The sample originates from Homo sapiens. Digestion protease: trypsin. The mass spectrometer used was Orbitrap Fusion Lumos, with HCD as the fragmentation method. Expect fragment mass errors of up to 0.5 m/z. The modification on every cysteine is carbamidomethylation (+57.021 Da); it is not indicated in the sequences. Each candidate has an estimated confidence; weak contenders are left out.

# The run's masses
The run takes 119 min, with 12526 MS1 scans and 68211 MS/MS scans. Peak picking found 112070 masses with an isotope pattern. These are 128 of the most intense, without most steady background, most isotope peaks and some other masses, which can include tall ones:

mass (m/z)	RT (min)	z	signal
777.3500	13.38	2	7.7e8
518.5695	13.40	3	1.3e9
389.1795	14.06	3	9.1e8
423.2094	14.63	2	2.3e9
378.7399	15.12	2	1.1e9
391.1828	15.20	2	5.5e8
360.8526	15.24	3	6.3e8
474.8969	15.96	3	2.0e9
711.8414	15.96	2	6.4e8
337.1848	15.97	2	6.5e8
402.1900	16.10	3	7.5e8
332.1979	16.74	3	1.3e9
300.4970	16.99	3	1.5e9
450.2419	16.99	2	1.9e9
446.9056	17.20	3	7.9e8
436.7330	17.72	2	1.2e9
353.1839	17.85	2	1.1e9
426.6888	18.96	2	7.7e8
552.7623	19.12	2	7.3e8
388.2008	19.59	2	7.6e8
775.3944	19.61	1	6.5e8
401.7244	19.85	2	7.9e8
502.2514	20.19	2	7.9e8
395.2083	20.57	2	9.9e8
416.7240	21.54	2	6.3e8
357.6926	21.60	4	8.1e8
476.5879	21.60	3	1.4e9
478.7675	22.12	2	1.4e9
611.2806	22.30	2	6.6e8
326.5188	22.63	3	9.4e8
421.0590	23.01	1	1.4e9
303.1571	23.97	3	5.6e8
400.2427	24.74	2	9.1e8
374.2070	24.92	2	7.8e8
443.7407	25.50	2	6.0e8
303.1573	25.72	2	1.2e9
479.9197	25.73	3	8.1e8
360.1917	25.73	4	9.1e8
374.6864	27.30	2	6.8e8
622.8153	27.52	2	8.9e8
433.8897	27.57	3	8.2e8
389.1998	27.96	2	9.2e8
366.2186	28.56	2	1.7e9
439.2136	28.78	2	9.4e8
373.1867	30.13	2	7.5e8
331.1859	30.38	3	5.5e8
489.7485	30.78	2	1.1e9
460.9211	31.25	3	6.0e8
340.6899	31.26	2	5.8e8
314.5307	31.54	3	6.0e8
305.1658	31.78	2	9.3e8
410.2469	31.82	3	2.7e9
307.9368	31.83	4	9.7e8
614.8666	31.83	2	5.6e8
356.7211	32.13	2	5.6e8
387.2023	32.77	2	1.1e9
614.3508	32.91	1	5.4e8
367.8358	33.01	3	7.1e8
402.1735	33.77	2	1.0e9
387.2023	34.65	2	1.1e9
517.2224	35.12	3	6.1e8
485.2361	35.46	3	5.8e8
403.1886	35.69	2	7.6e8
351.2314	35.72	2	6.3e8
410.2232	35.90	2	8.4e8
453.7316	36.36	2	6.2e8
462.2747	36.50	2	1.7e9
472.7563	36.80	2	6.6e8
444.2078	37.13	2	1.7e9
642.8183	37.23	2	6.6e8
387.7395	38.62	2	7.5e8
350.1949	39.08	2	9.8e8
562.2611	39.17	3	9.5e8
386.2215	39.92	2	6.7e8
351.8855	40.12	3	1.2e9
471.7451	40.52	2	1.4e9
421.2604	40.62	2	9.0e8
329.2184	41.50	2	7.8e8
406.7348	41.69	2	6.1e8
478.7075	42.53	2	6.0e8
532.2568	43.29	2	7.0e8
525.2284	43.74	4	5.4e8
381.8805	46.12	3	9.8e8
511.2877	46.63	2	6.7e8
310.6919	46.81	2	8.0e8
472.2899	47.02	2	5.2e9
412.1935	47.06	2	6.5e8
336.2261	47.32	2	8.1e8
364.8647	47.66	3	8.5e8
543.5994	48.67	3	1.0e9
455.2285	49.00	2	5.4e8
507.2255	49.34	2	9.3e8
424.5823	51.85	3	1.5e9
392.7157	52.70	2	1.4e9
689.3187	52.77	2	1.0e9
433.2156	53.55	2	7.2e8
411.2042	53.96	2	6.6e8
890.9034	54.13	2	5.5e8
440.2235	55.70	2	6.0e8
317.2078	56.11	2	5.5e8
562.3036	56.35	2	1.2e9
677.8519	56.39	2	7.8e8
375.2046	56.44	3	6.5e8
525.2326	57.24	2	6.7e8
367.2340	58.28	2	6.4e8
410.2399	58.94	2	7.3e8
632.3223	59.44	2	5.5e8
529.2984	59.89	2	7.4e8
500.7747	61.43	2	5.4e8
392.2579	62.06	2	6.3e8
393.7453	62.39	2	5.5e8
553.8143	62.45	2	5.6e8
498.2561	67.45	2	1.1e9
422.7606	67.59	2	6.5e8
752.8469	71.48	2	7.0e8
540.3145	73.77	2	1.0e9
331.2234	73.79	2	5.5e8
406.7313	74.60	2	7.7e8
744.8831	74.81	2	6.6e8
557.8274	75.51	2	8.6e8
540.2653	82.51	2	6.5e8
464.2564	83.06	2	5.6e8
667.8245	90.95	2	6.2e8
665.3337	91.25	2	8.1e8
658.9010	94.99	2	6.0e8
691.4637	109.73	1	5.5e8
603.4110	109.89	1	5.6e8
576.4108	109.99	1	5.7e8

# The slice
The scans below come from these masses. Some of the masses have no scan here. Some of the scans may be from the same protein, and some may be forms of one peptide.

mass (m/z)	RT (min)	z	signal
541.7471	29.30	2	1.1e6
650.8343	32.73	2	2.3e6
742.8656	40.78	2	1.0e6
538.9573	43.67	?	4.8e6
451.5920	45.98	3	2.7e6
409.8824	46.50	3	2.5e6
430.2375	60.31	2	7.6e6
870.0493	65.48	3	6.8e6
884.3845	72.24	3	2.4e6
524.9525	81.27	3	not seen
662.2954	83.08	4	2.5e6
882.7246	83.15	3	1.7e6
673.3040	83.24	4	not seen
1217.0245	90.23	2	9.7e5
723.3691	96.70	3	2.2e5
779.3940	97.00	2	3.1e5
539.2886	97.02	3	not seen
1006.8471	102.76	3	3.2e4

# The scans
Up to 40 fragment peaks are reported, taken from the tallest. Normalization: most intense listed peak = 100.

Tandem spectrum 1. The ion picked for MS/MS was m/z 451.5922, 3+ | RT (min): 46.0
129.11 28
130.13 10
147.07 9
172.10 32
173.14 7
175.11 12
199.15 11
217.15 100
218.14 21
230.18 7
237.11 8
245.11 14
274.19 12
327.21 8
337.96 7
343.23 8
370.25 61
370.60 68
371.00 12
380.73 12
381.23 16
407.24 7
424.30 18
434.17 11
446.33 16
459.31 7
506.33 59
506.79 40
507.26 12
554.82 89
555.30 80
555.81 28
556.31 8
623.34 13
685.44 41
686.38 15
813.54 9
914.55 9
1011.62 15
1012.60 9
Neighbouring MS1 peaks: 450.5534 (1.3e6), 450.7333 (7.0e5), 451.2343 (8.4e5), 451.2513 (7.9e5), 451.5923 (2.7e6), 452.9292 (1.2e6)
Matched peaks: 129.11 -> y(1)-H2O | 147.07 -> y(1) | 217.15 -> a(2) | 230.18 -> y(4)++ | 245.11 -> b(2) | 337.96 -> y(9)+++ | 343.23 -> y(6)++ | 370.60 -> y(10)+++ | 407.24 -> y(7)++ | 459.31 -> y(4) | 506.33 -> y(9)++ | 554.82 -> y(10)++ | 685.44 -> y(6) | 686.38 -> y(6) M+1 | 813.54 -> y(7) | 914.55 -> y(8) | 1011.62 -> y(9) | 1012.60 -> y(9) M+1
Best candidate: MIPPTKPEIQAK [99%]
From: SURP and G-patch domain-containing protein 2 (SUGP2, Q8IX01)

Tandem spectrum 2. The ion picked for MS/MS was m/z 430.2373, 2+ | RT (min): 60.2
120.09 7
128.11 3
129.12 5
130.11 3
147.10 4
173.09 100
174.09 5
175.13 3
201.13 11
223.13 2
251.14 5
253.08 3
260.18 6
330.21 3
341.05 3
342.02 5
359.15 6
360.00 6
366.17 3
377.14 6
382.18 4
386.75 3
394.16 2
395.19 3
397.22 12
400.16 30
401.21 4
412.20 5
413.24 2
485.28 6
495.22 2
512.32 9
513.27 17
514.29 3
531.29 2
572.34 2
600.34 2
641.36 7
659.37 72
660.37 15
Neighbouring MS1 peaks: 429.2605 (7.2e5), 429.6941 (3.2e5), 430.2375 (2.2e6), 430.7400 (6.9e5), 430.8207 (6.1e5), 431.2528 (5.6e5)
Matched peaks: 120.09 -> immonium F | 129.12 -> y(1)-H2O | 147.10 -> y(1) | 173.09 -> a(2) | 201.13 -> b(2) | 260.18 -> y(2) | 386.75 -> y(6)++ | 397.22 -> y(3) | 495.22 -> y(4)-NH3 | 512.32 -> y(4) | 600.34 -> b(5) | 641.36 -> y(5)-H2O | 659.37 -> y(5) | 660.37 -> y(5) M+1
Best candidate: SIFDHIK [95%]
From: Bcl-2-associated transcription factor 1 (BCLAF1, Q9NYF8)

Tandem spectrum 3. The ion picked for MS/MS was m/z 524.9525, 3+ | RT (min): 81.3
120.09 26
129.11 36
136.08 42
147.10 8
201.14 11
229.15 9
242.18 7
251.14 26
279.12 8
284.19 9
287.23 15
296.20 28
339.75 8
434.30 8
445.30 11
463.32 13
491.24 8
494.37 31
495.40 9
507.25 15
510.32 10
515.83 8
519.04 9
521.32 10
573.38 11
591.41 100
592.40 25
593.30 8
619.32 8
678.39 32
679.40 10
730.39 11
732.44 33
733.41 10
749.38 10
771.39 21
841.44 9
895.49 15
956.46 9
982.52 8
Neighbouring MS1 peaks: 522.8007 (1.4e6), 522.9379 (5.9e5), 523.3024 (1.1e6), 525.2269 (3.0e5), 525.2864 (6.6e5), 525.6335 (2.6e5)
Matched peaks: 120.09 -> immonium F | 129.11 -> y(1)-H2O | 136.08 -> immonium Y | 147.10 -> y(1) | 242.18 -> b(2) | 284.19 -> y(2) | 296.20 -> y(5)++ | 339.75 -> y(6)++ | 494.37 -> y(4) | 495.40 -> y(4) M+1 | 519.04 -> parent-H2O+++ | 573.38 -> y(5)-H2O | 591.41 -> y(5) | 592.40 -> y(5) M+1 | 678.39 -> y(6) | 679.40 -> y(6) M+1 | 730.39 -> y(12)++ | 732.44 -> b(6) | 733.41 -> b(6) M+1 | 841.44 -> y(7) | 895.49 -> b(7) | 956.46 -> y(8) | 982.52 -> b(8)
Best candidate: LKDLFDYSPPLHK [99%]
From: Bcl-2-associated transcription factor 1 (BCLAF1, Q9NYF8)

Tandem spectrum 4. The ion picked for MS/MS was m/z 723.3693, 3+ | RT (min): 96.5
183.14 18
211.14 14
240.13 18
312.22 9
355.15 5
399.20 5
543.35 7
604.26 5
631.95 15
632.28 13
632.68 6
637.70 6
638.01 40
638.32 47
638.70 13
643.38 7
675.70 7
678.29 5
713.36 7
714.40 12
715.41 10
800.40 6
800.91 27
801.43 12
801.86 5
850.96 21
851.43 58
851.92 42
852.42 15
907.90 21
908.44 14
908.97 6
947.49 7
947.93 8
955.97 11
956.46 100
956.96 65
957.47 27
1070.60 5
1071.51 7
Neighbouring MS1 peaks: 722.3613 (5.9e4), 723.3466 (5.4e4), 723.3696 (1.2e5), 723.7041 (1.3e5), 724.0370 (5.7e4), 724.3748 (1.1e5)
Matched peaks: 240.13 -> b(2)-H2O | 312.22 -> y(2) | 355.15 -> b(3) | 399.20 -> y(3) | 604.26 -> y(10)++ | 638.01 -> y(17)+++ | 643.38 -> y(5) | 675.70 -> y(18)+++ | 678.29 -> y(11)++ | 713.36 -> b(7) | 714.40 -> y(6) | 800.40 -> y(14)++ | 850.96 -> y(15)++ | 907.90 -> y(16)++ | 956.46 -> y(17)++ | 1070.60 -> y(9)
Best candidate: [+43.0058]-TLPLTGSTFHDQIAMLSHR [40%]; something unlisted [60%]
From: Double-stranded RNA-specific adenosine deaminase (ADAR, P55265), if the peptide is right

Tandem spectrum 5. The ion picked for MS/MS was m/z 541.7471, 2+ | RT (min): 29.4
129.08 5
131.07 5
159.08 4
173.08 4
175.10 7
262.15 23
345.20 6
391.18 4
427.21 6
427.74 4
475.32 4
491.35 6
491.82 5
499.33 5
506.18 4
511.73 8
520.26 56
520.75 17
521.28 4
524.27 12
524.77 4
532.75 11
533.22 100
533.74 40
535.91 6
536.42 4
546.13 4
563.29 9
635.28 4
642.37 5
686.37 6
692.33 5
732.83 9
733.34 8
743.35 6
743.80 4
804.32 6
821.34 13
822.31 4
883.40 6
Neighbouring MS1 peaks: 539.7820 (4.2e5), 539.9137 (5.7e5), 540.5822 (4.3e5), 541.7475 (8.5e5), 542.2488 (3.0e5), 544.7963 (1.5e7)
Matched peaks: 175.10 -> y(1) | 262.15 -> y(2) | 391.18 -> y(3) | 520.26 -> y(4) | 533.22 -> parent-H2O++ | 563.29 -> b(4) | 635.28 -> y(5) | 692.33 -> b(5) | 804.32 -> b(6)-NH3 | 821.34 -> b(6) | 822.31 -> b(6) M+1 | 883.40 -> y(7)
Best candidate: [+43.0058]-RFTDEESR [75%]; something unlisted [25%]
From: Bcl-2-associated transcription factor 1 (BCLAF1, Q9NYF8), if the peptide is right

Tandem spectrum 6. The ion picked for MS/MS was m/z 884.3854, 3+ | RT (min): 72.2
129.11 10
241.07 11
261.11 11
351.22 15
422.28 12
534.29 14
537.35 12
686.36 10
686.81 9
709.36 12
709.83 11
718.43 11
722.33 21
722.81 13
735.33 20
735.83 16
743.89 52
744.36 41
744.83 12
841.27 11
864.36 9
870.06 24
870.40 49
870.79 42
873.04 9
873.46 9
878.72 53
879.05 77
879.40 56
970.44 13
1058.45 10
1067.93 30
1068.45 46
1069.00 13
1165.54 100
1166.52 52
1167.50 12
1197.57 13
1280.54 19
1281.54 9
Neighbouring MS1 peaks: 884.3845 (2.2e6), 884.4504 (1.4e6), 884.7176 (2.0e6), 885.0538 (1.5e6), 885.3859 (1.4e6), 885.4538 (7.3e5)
Matched peaks: 129.11 -> y(1)-H2O | 241.07 -> b(2)-H2O | 261.11 -> y(2) | 537.35 -> y(4) | 686.36 -> b(11)++ | 709.36 -> y(12)++ | 743.89 -> b(12)++ | 841.27 -> y(21)+++ | 878.72 -> parent-H2O+++ | 1067.93 -> y(18)++ | 1068.45 -> y(9) | 1165.54 -> y(10) | 1166.52 -> y(10) M+1 | 1280.54 -> y(11) | 1281.54 -> y(11) M+1
Best candidate: [+43.0058]-SQEEPKDTFEHDPSESIDEFNK [35%]; something unlisted [65%]
From: Bcl-2-associated transcription factor 1 (BCLAF1, Q9NYF8), if the peptide is right

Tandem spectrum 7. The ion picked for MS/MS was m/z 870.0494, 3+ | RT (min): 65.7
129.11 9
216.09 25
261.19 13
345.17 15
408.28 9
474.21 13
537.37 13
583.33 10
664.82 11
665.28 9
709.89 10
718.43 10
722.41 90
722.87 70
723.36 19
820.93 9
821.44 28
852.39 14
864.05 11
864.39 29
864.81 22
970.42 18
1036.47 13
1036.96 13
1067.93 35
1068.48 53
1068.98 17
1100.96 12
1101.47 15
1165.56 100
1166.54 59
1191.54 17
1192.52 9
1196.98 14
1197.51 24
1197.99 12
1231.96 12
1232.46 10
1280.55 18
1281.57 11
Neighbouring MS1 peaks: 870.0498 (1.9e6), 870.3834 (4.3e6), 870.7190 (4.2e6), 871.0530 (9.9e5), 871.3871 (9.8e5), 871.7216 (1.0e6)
Matched peaks: 129.11 -> y(1)-H2O | 216.09 -> b(2) | 261.19 -> y(2) | 345.17 -> b(3) | 408.28 -> y(3) | 474.21 -> b(4) | 537.37 -> y(4) | 583.33 -> y(10)++ | 664.82 -> b(11)++ | 722.41 -> b(12)++ | 821.44 -> b(21)+++ | 852.39 -> y(7) | 864.39 -> parent-H2O+++ | 970.42 -> b(17)-NH3++ or b(17)-H2O++ | 1036.47 -> b(18)++ | 1067.93 -> y(18)++ | 1068.48 -> y(9) | 1100.96 -> b(19)++ | 1165.56 -> y(10) | 1166.54 -> y(10) M+1 | 1191.54 -> b(10) | 1192.52 -> b(10) M+1 | 1197.51 -> y(20)++ | 1231.96 -> b(21)++ | 1280.55 -> y(11) | 1281.57 -> y(11) M+1
Best candidate: SQEEPKDTFEHDPSESIDEFNK [99%]
From: Bcl-2-associated transcription factor 1 (BCLAF1, Q9NYF8)

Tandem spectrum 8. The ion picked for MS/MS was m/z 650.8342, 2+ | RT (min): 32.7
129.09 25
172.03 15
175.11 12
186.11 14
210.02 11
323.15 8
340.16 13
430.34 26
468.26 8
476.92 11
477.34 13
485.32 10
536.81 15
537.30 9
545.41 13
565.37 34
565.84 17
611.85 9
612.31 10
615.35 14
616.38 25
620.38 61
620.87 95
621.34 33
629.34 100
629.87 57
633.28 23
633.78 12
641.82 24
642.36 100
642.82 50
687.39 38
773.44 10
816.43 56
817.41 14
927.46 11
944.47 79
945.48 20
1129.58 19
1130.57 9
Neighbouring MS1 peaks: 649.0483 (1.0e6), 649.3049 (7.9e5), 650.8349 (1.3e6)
Matched peaks: 172.03 -> b(1) | 175.11 -> y(1) | 340.16 -> b(3)-NH3 | 430.34 -> y(4) | 468.26 -> b(4)-NH3 | 485.32 -> b(4) | 536.81 -> y(10)++ | 545.41 -> y(5) | 565.37 -> y(11)++ | 616.38 -> y(6) | 641.82 -> parent-H2O++ | 687.39 -> y(7) | 816.43 -> y(8) | 817.41 -> y(8) M+1 | 927.46 -> y(9)-NH3 | 944.47 -> y(9) | 945.48 -> y(9) M+1 | 1129.58 -> y(11) | 1130.57 -> y(11) M+1
Best candidate: [+43.0058]-QGKQEAADAALR [85%]; something unlisted [15%]
From: Double-stranded RNA-specific adenosine deaminase (ADAR, P55265)

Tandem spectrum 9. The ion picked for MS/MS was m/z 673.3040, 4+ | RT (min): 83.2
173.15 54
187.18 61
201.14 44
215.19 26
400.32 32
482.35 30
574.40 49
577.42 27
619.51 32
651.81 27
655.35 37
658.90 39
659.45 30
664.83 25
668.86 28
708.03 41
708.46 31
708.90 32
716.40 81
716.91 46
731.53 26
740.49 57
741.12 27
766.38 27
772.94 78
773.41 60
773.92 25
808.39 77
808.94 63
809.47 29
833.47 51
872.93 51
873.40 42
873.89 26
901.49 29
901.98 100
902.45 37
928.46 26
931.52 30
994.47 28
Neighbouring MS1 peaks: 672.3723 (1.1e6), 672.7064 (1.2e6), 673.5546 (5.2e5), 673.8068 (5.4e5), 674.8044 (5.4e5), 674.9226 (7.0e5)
Matched peaks: 173.15 -> a(2) | 201.14 -> b(2) | 577.42 -> y(10)++ | 658.90 -> y(11)++ | 668.86 -> parent-H2O++++ | 716.40 -> y(12)++ | 772.94 -> y(13)++ | 808.39 -> y(14)++ | 833.47 -> b(14)-H2O++ | 872.93 -> y(15)++ | 901.49 -> y(8)-H2O | 994.47 -> y(17)++
Best candidate: AEGEWEDQEALDYFSDKESGKQK at M+1 [90%]
From: Bcl-2-associated transcription factor 1 (BCLAF1, Q9NYF8)

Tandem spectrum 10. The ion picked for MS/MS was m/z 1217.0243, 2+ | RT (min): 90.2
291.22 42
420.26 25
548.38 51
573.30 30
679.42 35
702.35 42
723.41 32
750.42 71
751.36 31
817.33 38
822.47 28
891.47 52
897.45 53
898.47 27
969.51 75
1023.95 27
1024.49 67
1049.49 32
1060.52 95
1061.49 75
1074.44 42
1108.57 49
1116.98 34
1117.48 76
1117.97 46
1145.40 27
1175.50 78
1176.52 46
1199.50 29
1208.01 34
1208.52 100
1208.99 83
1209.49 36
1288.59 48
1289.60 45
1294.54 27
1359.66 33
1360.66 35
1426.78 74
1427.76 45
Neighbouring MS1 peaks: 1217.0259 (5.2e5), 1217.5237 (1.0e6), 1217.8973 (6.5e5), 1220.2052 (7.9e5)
Matched peaks: 291.22 -> y(3) | 420.26 -> y(4) | 548.38 -> y(5) | 573.30 -> b(5) | 702.35 -> b(6) | 750.42 -> y(7) | 751.36 -> y(7) M+1 | 817.33 -> b(7) | 897.45 -> y(8) | 898.47 -> y(8) M+1 | 1023.95 -> y(17)++ | 1060.52 -> y(9) | 1061.49 -> y(9) M+1 | 1074.44 -> b(9) | 1116.98 -> y(19)++ | 1145.40 -> b(10) | 1175.50 -> y(10) | 1176.52 -> y(10) M+1 | 1208.01 -> parent-H2O++ | 1288.59 -> y(11) | 1289.60 -> y(11) M+1 | 1359.66 -> y(12) | 1360.66 -> y(12) M+1
Best candidate: AEGEWEDQEALDYFSDKESGK [99%]
From: Bcl-2-associated transcription factor 1 (BCLAF1, Q9NYF8)

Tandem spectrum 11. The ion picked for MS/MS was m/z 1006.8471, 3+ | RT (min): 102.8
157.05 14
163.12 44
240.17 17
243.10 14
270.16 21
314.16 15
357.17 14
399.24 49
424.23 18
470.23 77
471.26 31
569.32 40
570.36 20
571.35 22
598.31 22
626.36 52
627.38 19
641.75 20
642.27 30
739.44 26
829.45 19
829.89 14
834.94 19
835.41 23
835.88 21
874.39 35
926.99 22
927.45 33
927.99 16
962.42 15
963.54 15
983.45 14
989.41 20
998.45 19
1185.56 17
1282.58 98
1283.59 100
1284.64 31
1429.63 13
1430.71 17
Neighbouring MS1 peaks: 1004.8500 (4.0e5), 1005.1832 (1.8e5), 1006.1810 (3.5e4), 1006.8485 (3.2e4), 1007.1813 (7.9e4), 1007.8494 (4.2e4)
Matched peaks: 157.05 -> b(1) | 270.16 -> b(2) | 399.24 -> b(3) | 470.23 -> b(4) | 471.26 -> b(4) M+1 | 569.32 -> b(5) | 570.36 -> b(5) M+1 | 598.31 -> a(6) | 626.36 -> b(6) | 627.38 -> b(6) M+1 | 642.27 -> y(11)++ | 739.44 -> b(7) | 834.94 -> y(15)++ | 926.99 -> y(17)++ | 962.42 -> y(18)++ | 1185.56 -> y(10) | 1282.58 -> y(11) | 1429.63 -> y(12) | 1430.71 -> b(14)-NH3
Best candidate: [+43.0058]-ILEAVGLQDIAPSPAAFPNFEDSTLFGR [40%]; something unlisted [60%]
From: SURP and G-patch domain-containing protein 2 (SUGP2, Q8IX01), if the peptide is right

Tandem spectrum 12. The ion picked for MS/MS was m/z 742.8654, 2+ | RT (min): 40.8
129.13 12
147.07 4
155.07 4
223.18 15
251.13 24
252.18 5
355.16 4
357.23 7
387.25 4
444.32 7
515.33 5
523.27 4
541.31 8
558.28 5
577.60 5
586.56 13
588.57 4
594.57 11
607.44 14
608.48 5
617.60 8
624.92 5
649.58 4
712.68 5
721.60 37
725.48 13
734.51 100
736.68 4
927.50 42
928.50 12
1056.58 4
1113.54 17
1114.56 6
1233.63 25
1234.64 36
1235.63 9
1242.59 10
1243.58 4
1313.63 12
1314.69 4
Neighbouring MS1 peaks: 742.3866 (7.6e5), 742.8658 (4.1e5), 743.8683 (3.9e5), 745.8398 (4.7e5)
Matched peaks: 129.13 -> y(1)-H2O | 147.07 -> y(1) | 355.16 -> b(3)-NH3 | 357.23 -> y(3) | 444.32 -> y(4) | 541.31 -> b(5)-NH3 | 558.28 -> b(5) | 927.50 -> y(8) | 928.50 -> y(8) M+1 | 1056.58 -> y(9) | 1113.54 -> y(10) | 1114.56 -> y(10) M+1 | 1242.59 -> y(11) | 1243.58 -> y(11) M+1 | 1313.63 -> y(12) | 1314.69 -> y(12) M+1
Best candidate: K[+43.0058]AEGEPQEESPLK [75%]; [+43.0058]-KAEGEPQEESPLK [15%]
Same sequence; the site is what is uncertain.
From: Bcl-2-associated transcription factor 1 (BCLAF1, Q9NYF8)

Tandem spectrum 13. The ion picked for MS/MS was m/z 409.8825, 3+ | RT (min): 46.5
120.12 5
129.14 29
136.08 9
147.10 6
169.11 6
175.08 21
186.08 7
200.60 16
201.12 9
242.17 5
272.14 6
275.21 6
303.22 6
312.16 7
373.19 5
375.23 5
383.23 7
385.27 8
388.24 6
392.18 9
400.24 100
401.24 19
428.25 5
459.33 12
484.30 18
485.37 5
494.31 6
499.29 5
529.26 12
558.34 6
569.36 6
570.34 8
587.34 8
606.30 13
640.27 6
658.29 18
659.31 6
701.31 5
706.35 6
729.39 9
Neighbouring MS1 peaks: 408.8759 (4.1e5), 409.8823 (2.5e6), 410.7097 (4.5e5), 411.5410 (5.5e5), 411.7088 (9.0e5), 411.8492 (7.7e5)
Matched peaks: 169.11 -> b(2) | 175.08 -> y(1) | 200.60 -> y(3)++ | 272.14 -> b(6)++ | 303.22 -> y(2) | 383.23 -> y(3)-NH3 | 400.24 -> y(3) | 401.24 -> y(3) M+1 | 428.25 -> a(5) | 499.29 -> y(4) | 570.34 -> y(5) | 640.27 -> b(7)-H2O | 658.29 -> b(7) | 659.31 -> b(7) M+1 | 729.39 -> b(8)
Best candidate: APSSLSDAVPQR [99%]
From: SURP and G-patch domain-containing protein 2 (SUGP2, Q8IX01)

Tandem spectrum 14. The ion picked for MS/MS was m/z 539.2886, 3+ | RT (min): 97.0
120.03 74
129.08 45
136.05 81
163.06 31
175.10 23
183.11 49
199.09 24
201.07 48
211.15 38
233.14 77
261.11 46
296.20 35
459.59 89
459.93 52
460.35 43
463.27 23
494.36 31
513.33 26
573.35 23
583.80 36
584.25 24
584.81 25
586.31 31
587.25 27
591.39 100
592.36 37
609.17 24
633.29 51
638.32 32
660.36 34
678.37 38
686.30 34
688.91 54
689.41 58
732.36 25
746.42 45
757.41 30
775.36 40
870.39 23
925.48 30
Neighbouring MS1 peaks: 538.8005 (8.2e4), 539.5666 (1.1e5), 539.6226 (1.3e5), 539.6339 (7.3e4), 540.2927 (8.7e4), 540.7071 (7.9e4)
Against scan 3, this peptide measures about 43.01 Da heavier. Shared peaks include scan 3's y(4), y(5) and y(6). Shifted by that mass: scan 3's b(6) to 775.36.
Matched peaks: 120.03 -> immonium F | 129.08 -> a(1) or y(1)-H2O | 136.05 -> immonium Y | 199.09 -> y(3)++ | 494.36 -> y(4) | 513.33 -> b(4) or b(8)++ | 573.35 -> y(5)-H2O | 591.39 -> y(5) | 592.36 -> y(5) M+1 | 609.17 -> y(10)++ | 660.36 -> b(5) | 678.37 -> y(6) | 775.36 -> b(6)
Best candidate: [+43.0058]-LKDLFDYSPPLHK [85%]; something unlisted [15%]
From: Bcl-2-associated transcription factor 1 (BCLAF1, Q9NYF8)

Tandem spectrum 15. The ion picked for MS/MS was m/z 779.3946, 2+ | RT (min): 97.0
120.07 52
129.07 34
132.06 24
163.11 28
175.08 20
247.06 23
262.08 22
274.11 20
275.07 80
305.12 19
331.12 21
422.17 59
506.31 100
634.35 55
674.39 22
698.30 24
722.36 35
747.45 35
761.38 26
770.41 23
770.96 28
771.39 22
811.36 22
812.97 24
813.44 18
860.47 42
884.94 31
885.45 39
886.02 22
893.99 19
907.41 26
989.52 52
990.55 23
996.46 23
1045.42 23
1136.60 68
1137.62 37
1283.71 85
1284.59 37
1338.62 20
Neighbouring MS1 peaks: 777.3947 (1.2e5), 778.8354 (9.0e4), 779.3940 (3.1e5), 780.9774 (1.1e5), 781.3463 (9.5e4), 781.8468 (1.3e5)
Matched peaks: 120.07 -> immonium F | 129.07 -> y(1)-H2O | 247.06 -> a(2) | 262.08 -> y(2) | 275.07 -> b(2) | 422.17 -> b(3) | 506.31 -> y(4) | 634.35 -> y(5) | 698.30 -> b(5) | 722.36 -> y(11)++ | 747.45 -> y(6) | 770.41 -> parent-H2O++ | 811.36 -> b(6) | 860.47 -> y(7) | 907.41 -> b(7)-NH3 | 989.52 -> y(8) | 990.55 -> y(8) M+1 | 1136.60 -> y(9) | 1137.62 -> y(9) M+1 | 1283.71 -> y(10) | 1284.59 -> y(10) M+1
Best candidate: NCFFEIIKPFDK [99%]
From: SURP and G-patch domain-containing protein 2 (SUGP2, Q8IX01)

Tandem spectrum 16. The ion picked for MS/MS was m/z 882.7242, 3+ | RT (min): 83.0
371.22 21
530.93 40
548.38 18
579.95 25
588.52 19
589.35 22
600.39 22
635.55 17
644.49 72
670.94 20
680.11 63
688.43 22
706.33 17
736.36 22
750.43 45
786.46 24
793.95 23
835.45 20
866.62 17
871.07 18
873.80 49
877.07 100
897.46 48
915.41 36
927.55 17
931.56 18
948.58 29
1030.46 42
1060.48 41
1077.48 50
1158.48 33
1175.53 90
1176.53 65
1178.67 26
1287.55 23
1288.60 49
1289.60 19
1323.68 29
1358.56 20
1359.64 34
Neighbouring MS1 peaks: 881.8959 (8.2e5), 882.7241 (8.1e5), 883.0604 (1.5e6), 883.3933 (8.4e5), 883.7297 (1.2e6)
Relative to scan 10, the neutral mass is about 213.12 Da heavier. Recurring here: scan 10's y(5), y(7), y(8), y(9), y(10), y(11) and y(12). Moved by the same mass: that scan's b(5) to 786.46 (b(7) here), b(6) to 915.41 (b(8) here), b(7) to 1030.46 (b(9) here), b(9) to 1287.55 (b(11) here), b(10) to 1358.56 (b(12) here).
Matched peaks: 530.93 -> y(9)++ | 548.38 -> y(5) | 579.95 -> b(10)++ | 588.52 -> y(10)++ | 600.39 -> b(6) | 644.49 -> b(11)++ | 670.94 -> b(12)-H2O++ | 680.11 -> b(12)++ or y(12)++ | 750.43 -> y(7) | 786.46 -> b(7) | 793.95 -> b(14)++ | 866.62 -> y(15)++ or b(15)-H2O++ | 877.07 -> parent-H2O+++ | 897.46 -> y(8) | 915.41 -> b(8) | 1030.46 -> b(9) | 1060.48 -> y(9) | 1158.48 -> b(10) | 1175.53 -> y(10) | 1176.53 -> y(10) M+1 | 1178.67 -> b(20)++ | 1287.55 -> b(11) | 1288.60 -> y(11) | 1289.60 -> y(11) M+1 | 1358.56 -> b(12) | 1359.64 -> y(12)
Best candidate: GRAEGEWEDQEALDYFSDKESGK [99%]
From: Bcl-2-associated transcription factor 1 (BCLAF1, Q9NYF8)

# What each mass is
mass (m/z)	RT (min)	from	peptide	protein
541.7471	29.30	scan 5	[+43.0058]-RFTDEESR (uncertain)	BCLAF1, if the peptide is right
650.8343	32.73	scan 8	[+43.0058]-QGKQEAADAALR	ADAR
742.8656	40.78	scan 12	K[+43.0058]AEGEPQEESPLK (site uncertain)	BCLAF1
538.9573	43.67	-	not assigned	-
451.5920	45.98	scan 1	MIPPTKPEIQAK	SUGP2
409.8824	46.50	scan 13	APSSLSDAVPQR	SUGP2
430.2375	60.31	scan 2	SIFDHIK	BCLAF1
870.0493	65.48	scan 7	SQEEPKDTFEHDPSESIDEFNK	BCLAF1
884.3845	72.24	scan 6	[+43.0058]-SQEEPKDTFEHDPSESIDEFNK (only a guess)	BCLAF1, if the peptide is right
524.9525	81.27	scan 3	LKDLFDYSPPLHK	BCLAF1
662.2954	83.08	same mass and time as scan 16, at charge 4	GRAEGEWEDQEALDYFSDKESGK	BCLAF1
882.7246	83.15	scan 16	GRAEGEWEDQEALDYFSDKESGK	BCLAF1
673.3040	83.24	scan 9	AEGEWEDQEALDYFSDKESGKQK at M+1	BCLAF1
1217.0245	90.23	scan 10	AEGEWEDQEALDYFSDKESGK	BCLAF1
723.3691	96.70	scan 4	[+43.0058]-TLPLTGSTFHDQIAMLSHR (only a guess)	ADAR, if the peptide is right
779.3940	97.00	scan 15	NCFFEIIKPFDK	SUGP2
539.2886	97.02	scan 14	[+43.0058]-LKDLFDYSPPLHK	BCLAF1
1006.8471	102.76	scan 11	[+43.0058]-ILEAVGLQDIAPSPAAFPNFEDSTLFGR (only a guess)	SUGP2, if the peptide is right

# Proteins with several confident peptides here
- Scans 1, 13 and 15: 3 peptides of SURP and G-patch domain-containing protein 2 (SUGP2, Q8IX01). These scans cover residues 416-427 and 558-581 of its 1082 residues. Scan 11 may belong here too.
- Scans 2, 3, 7, 9, 10, 12, 14 and 16: 7 peptides of Bcl-2-associated transcription factor 1 (BCLAF1, Q9NYF8). These scans cover residues 168-180, 183-204, 369-393, 505-517 and 587-593 of its 920 residues. Scans 5 and 6 may belong here too.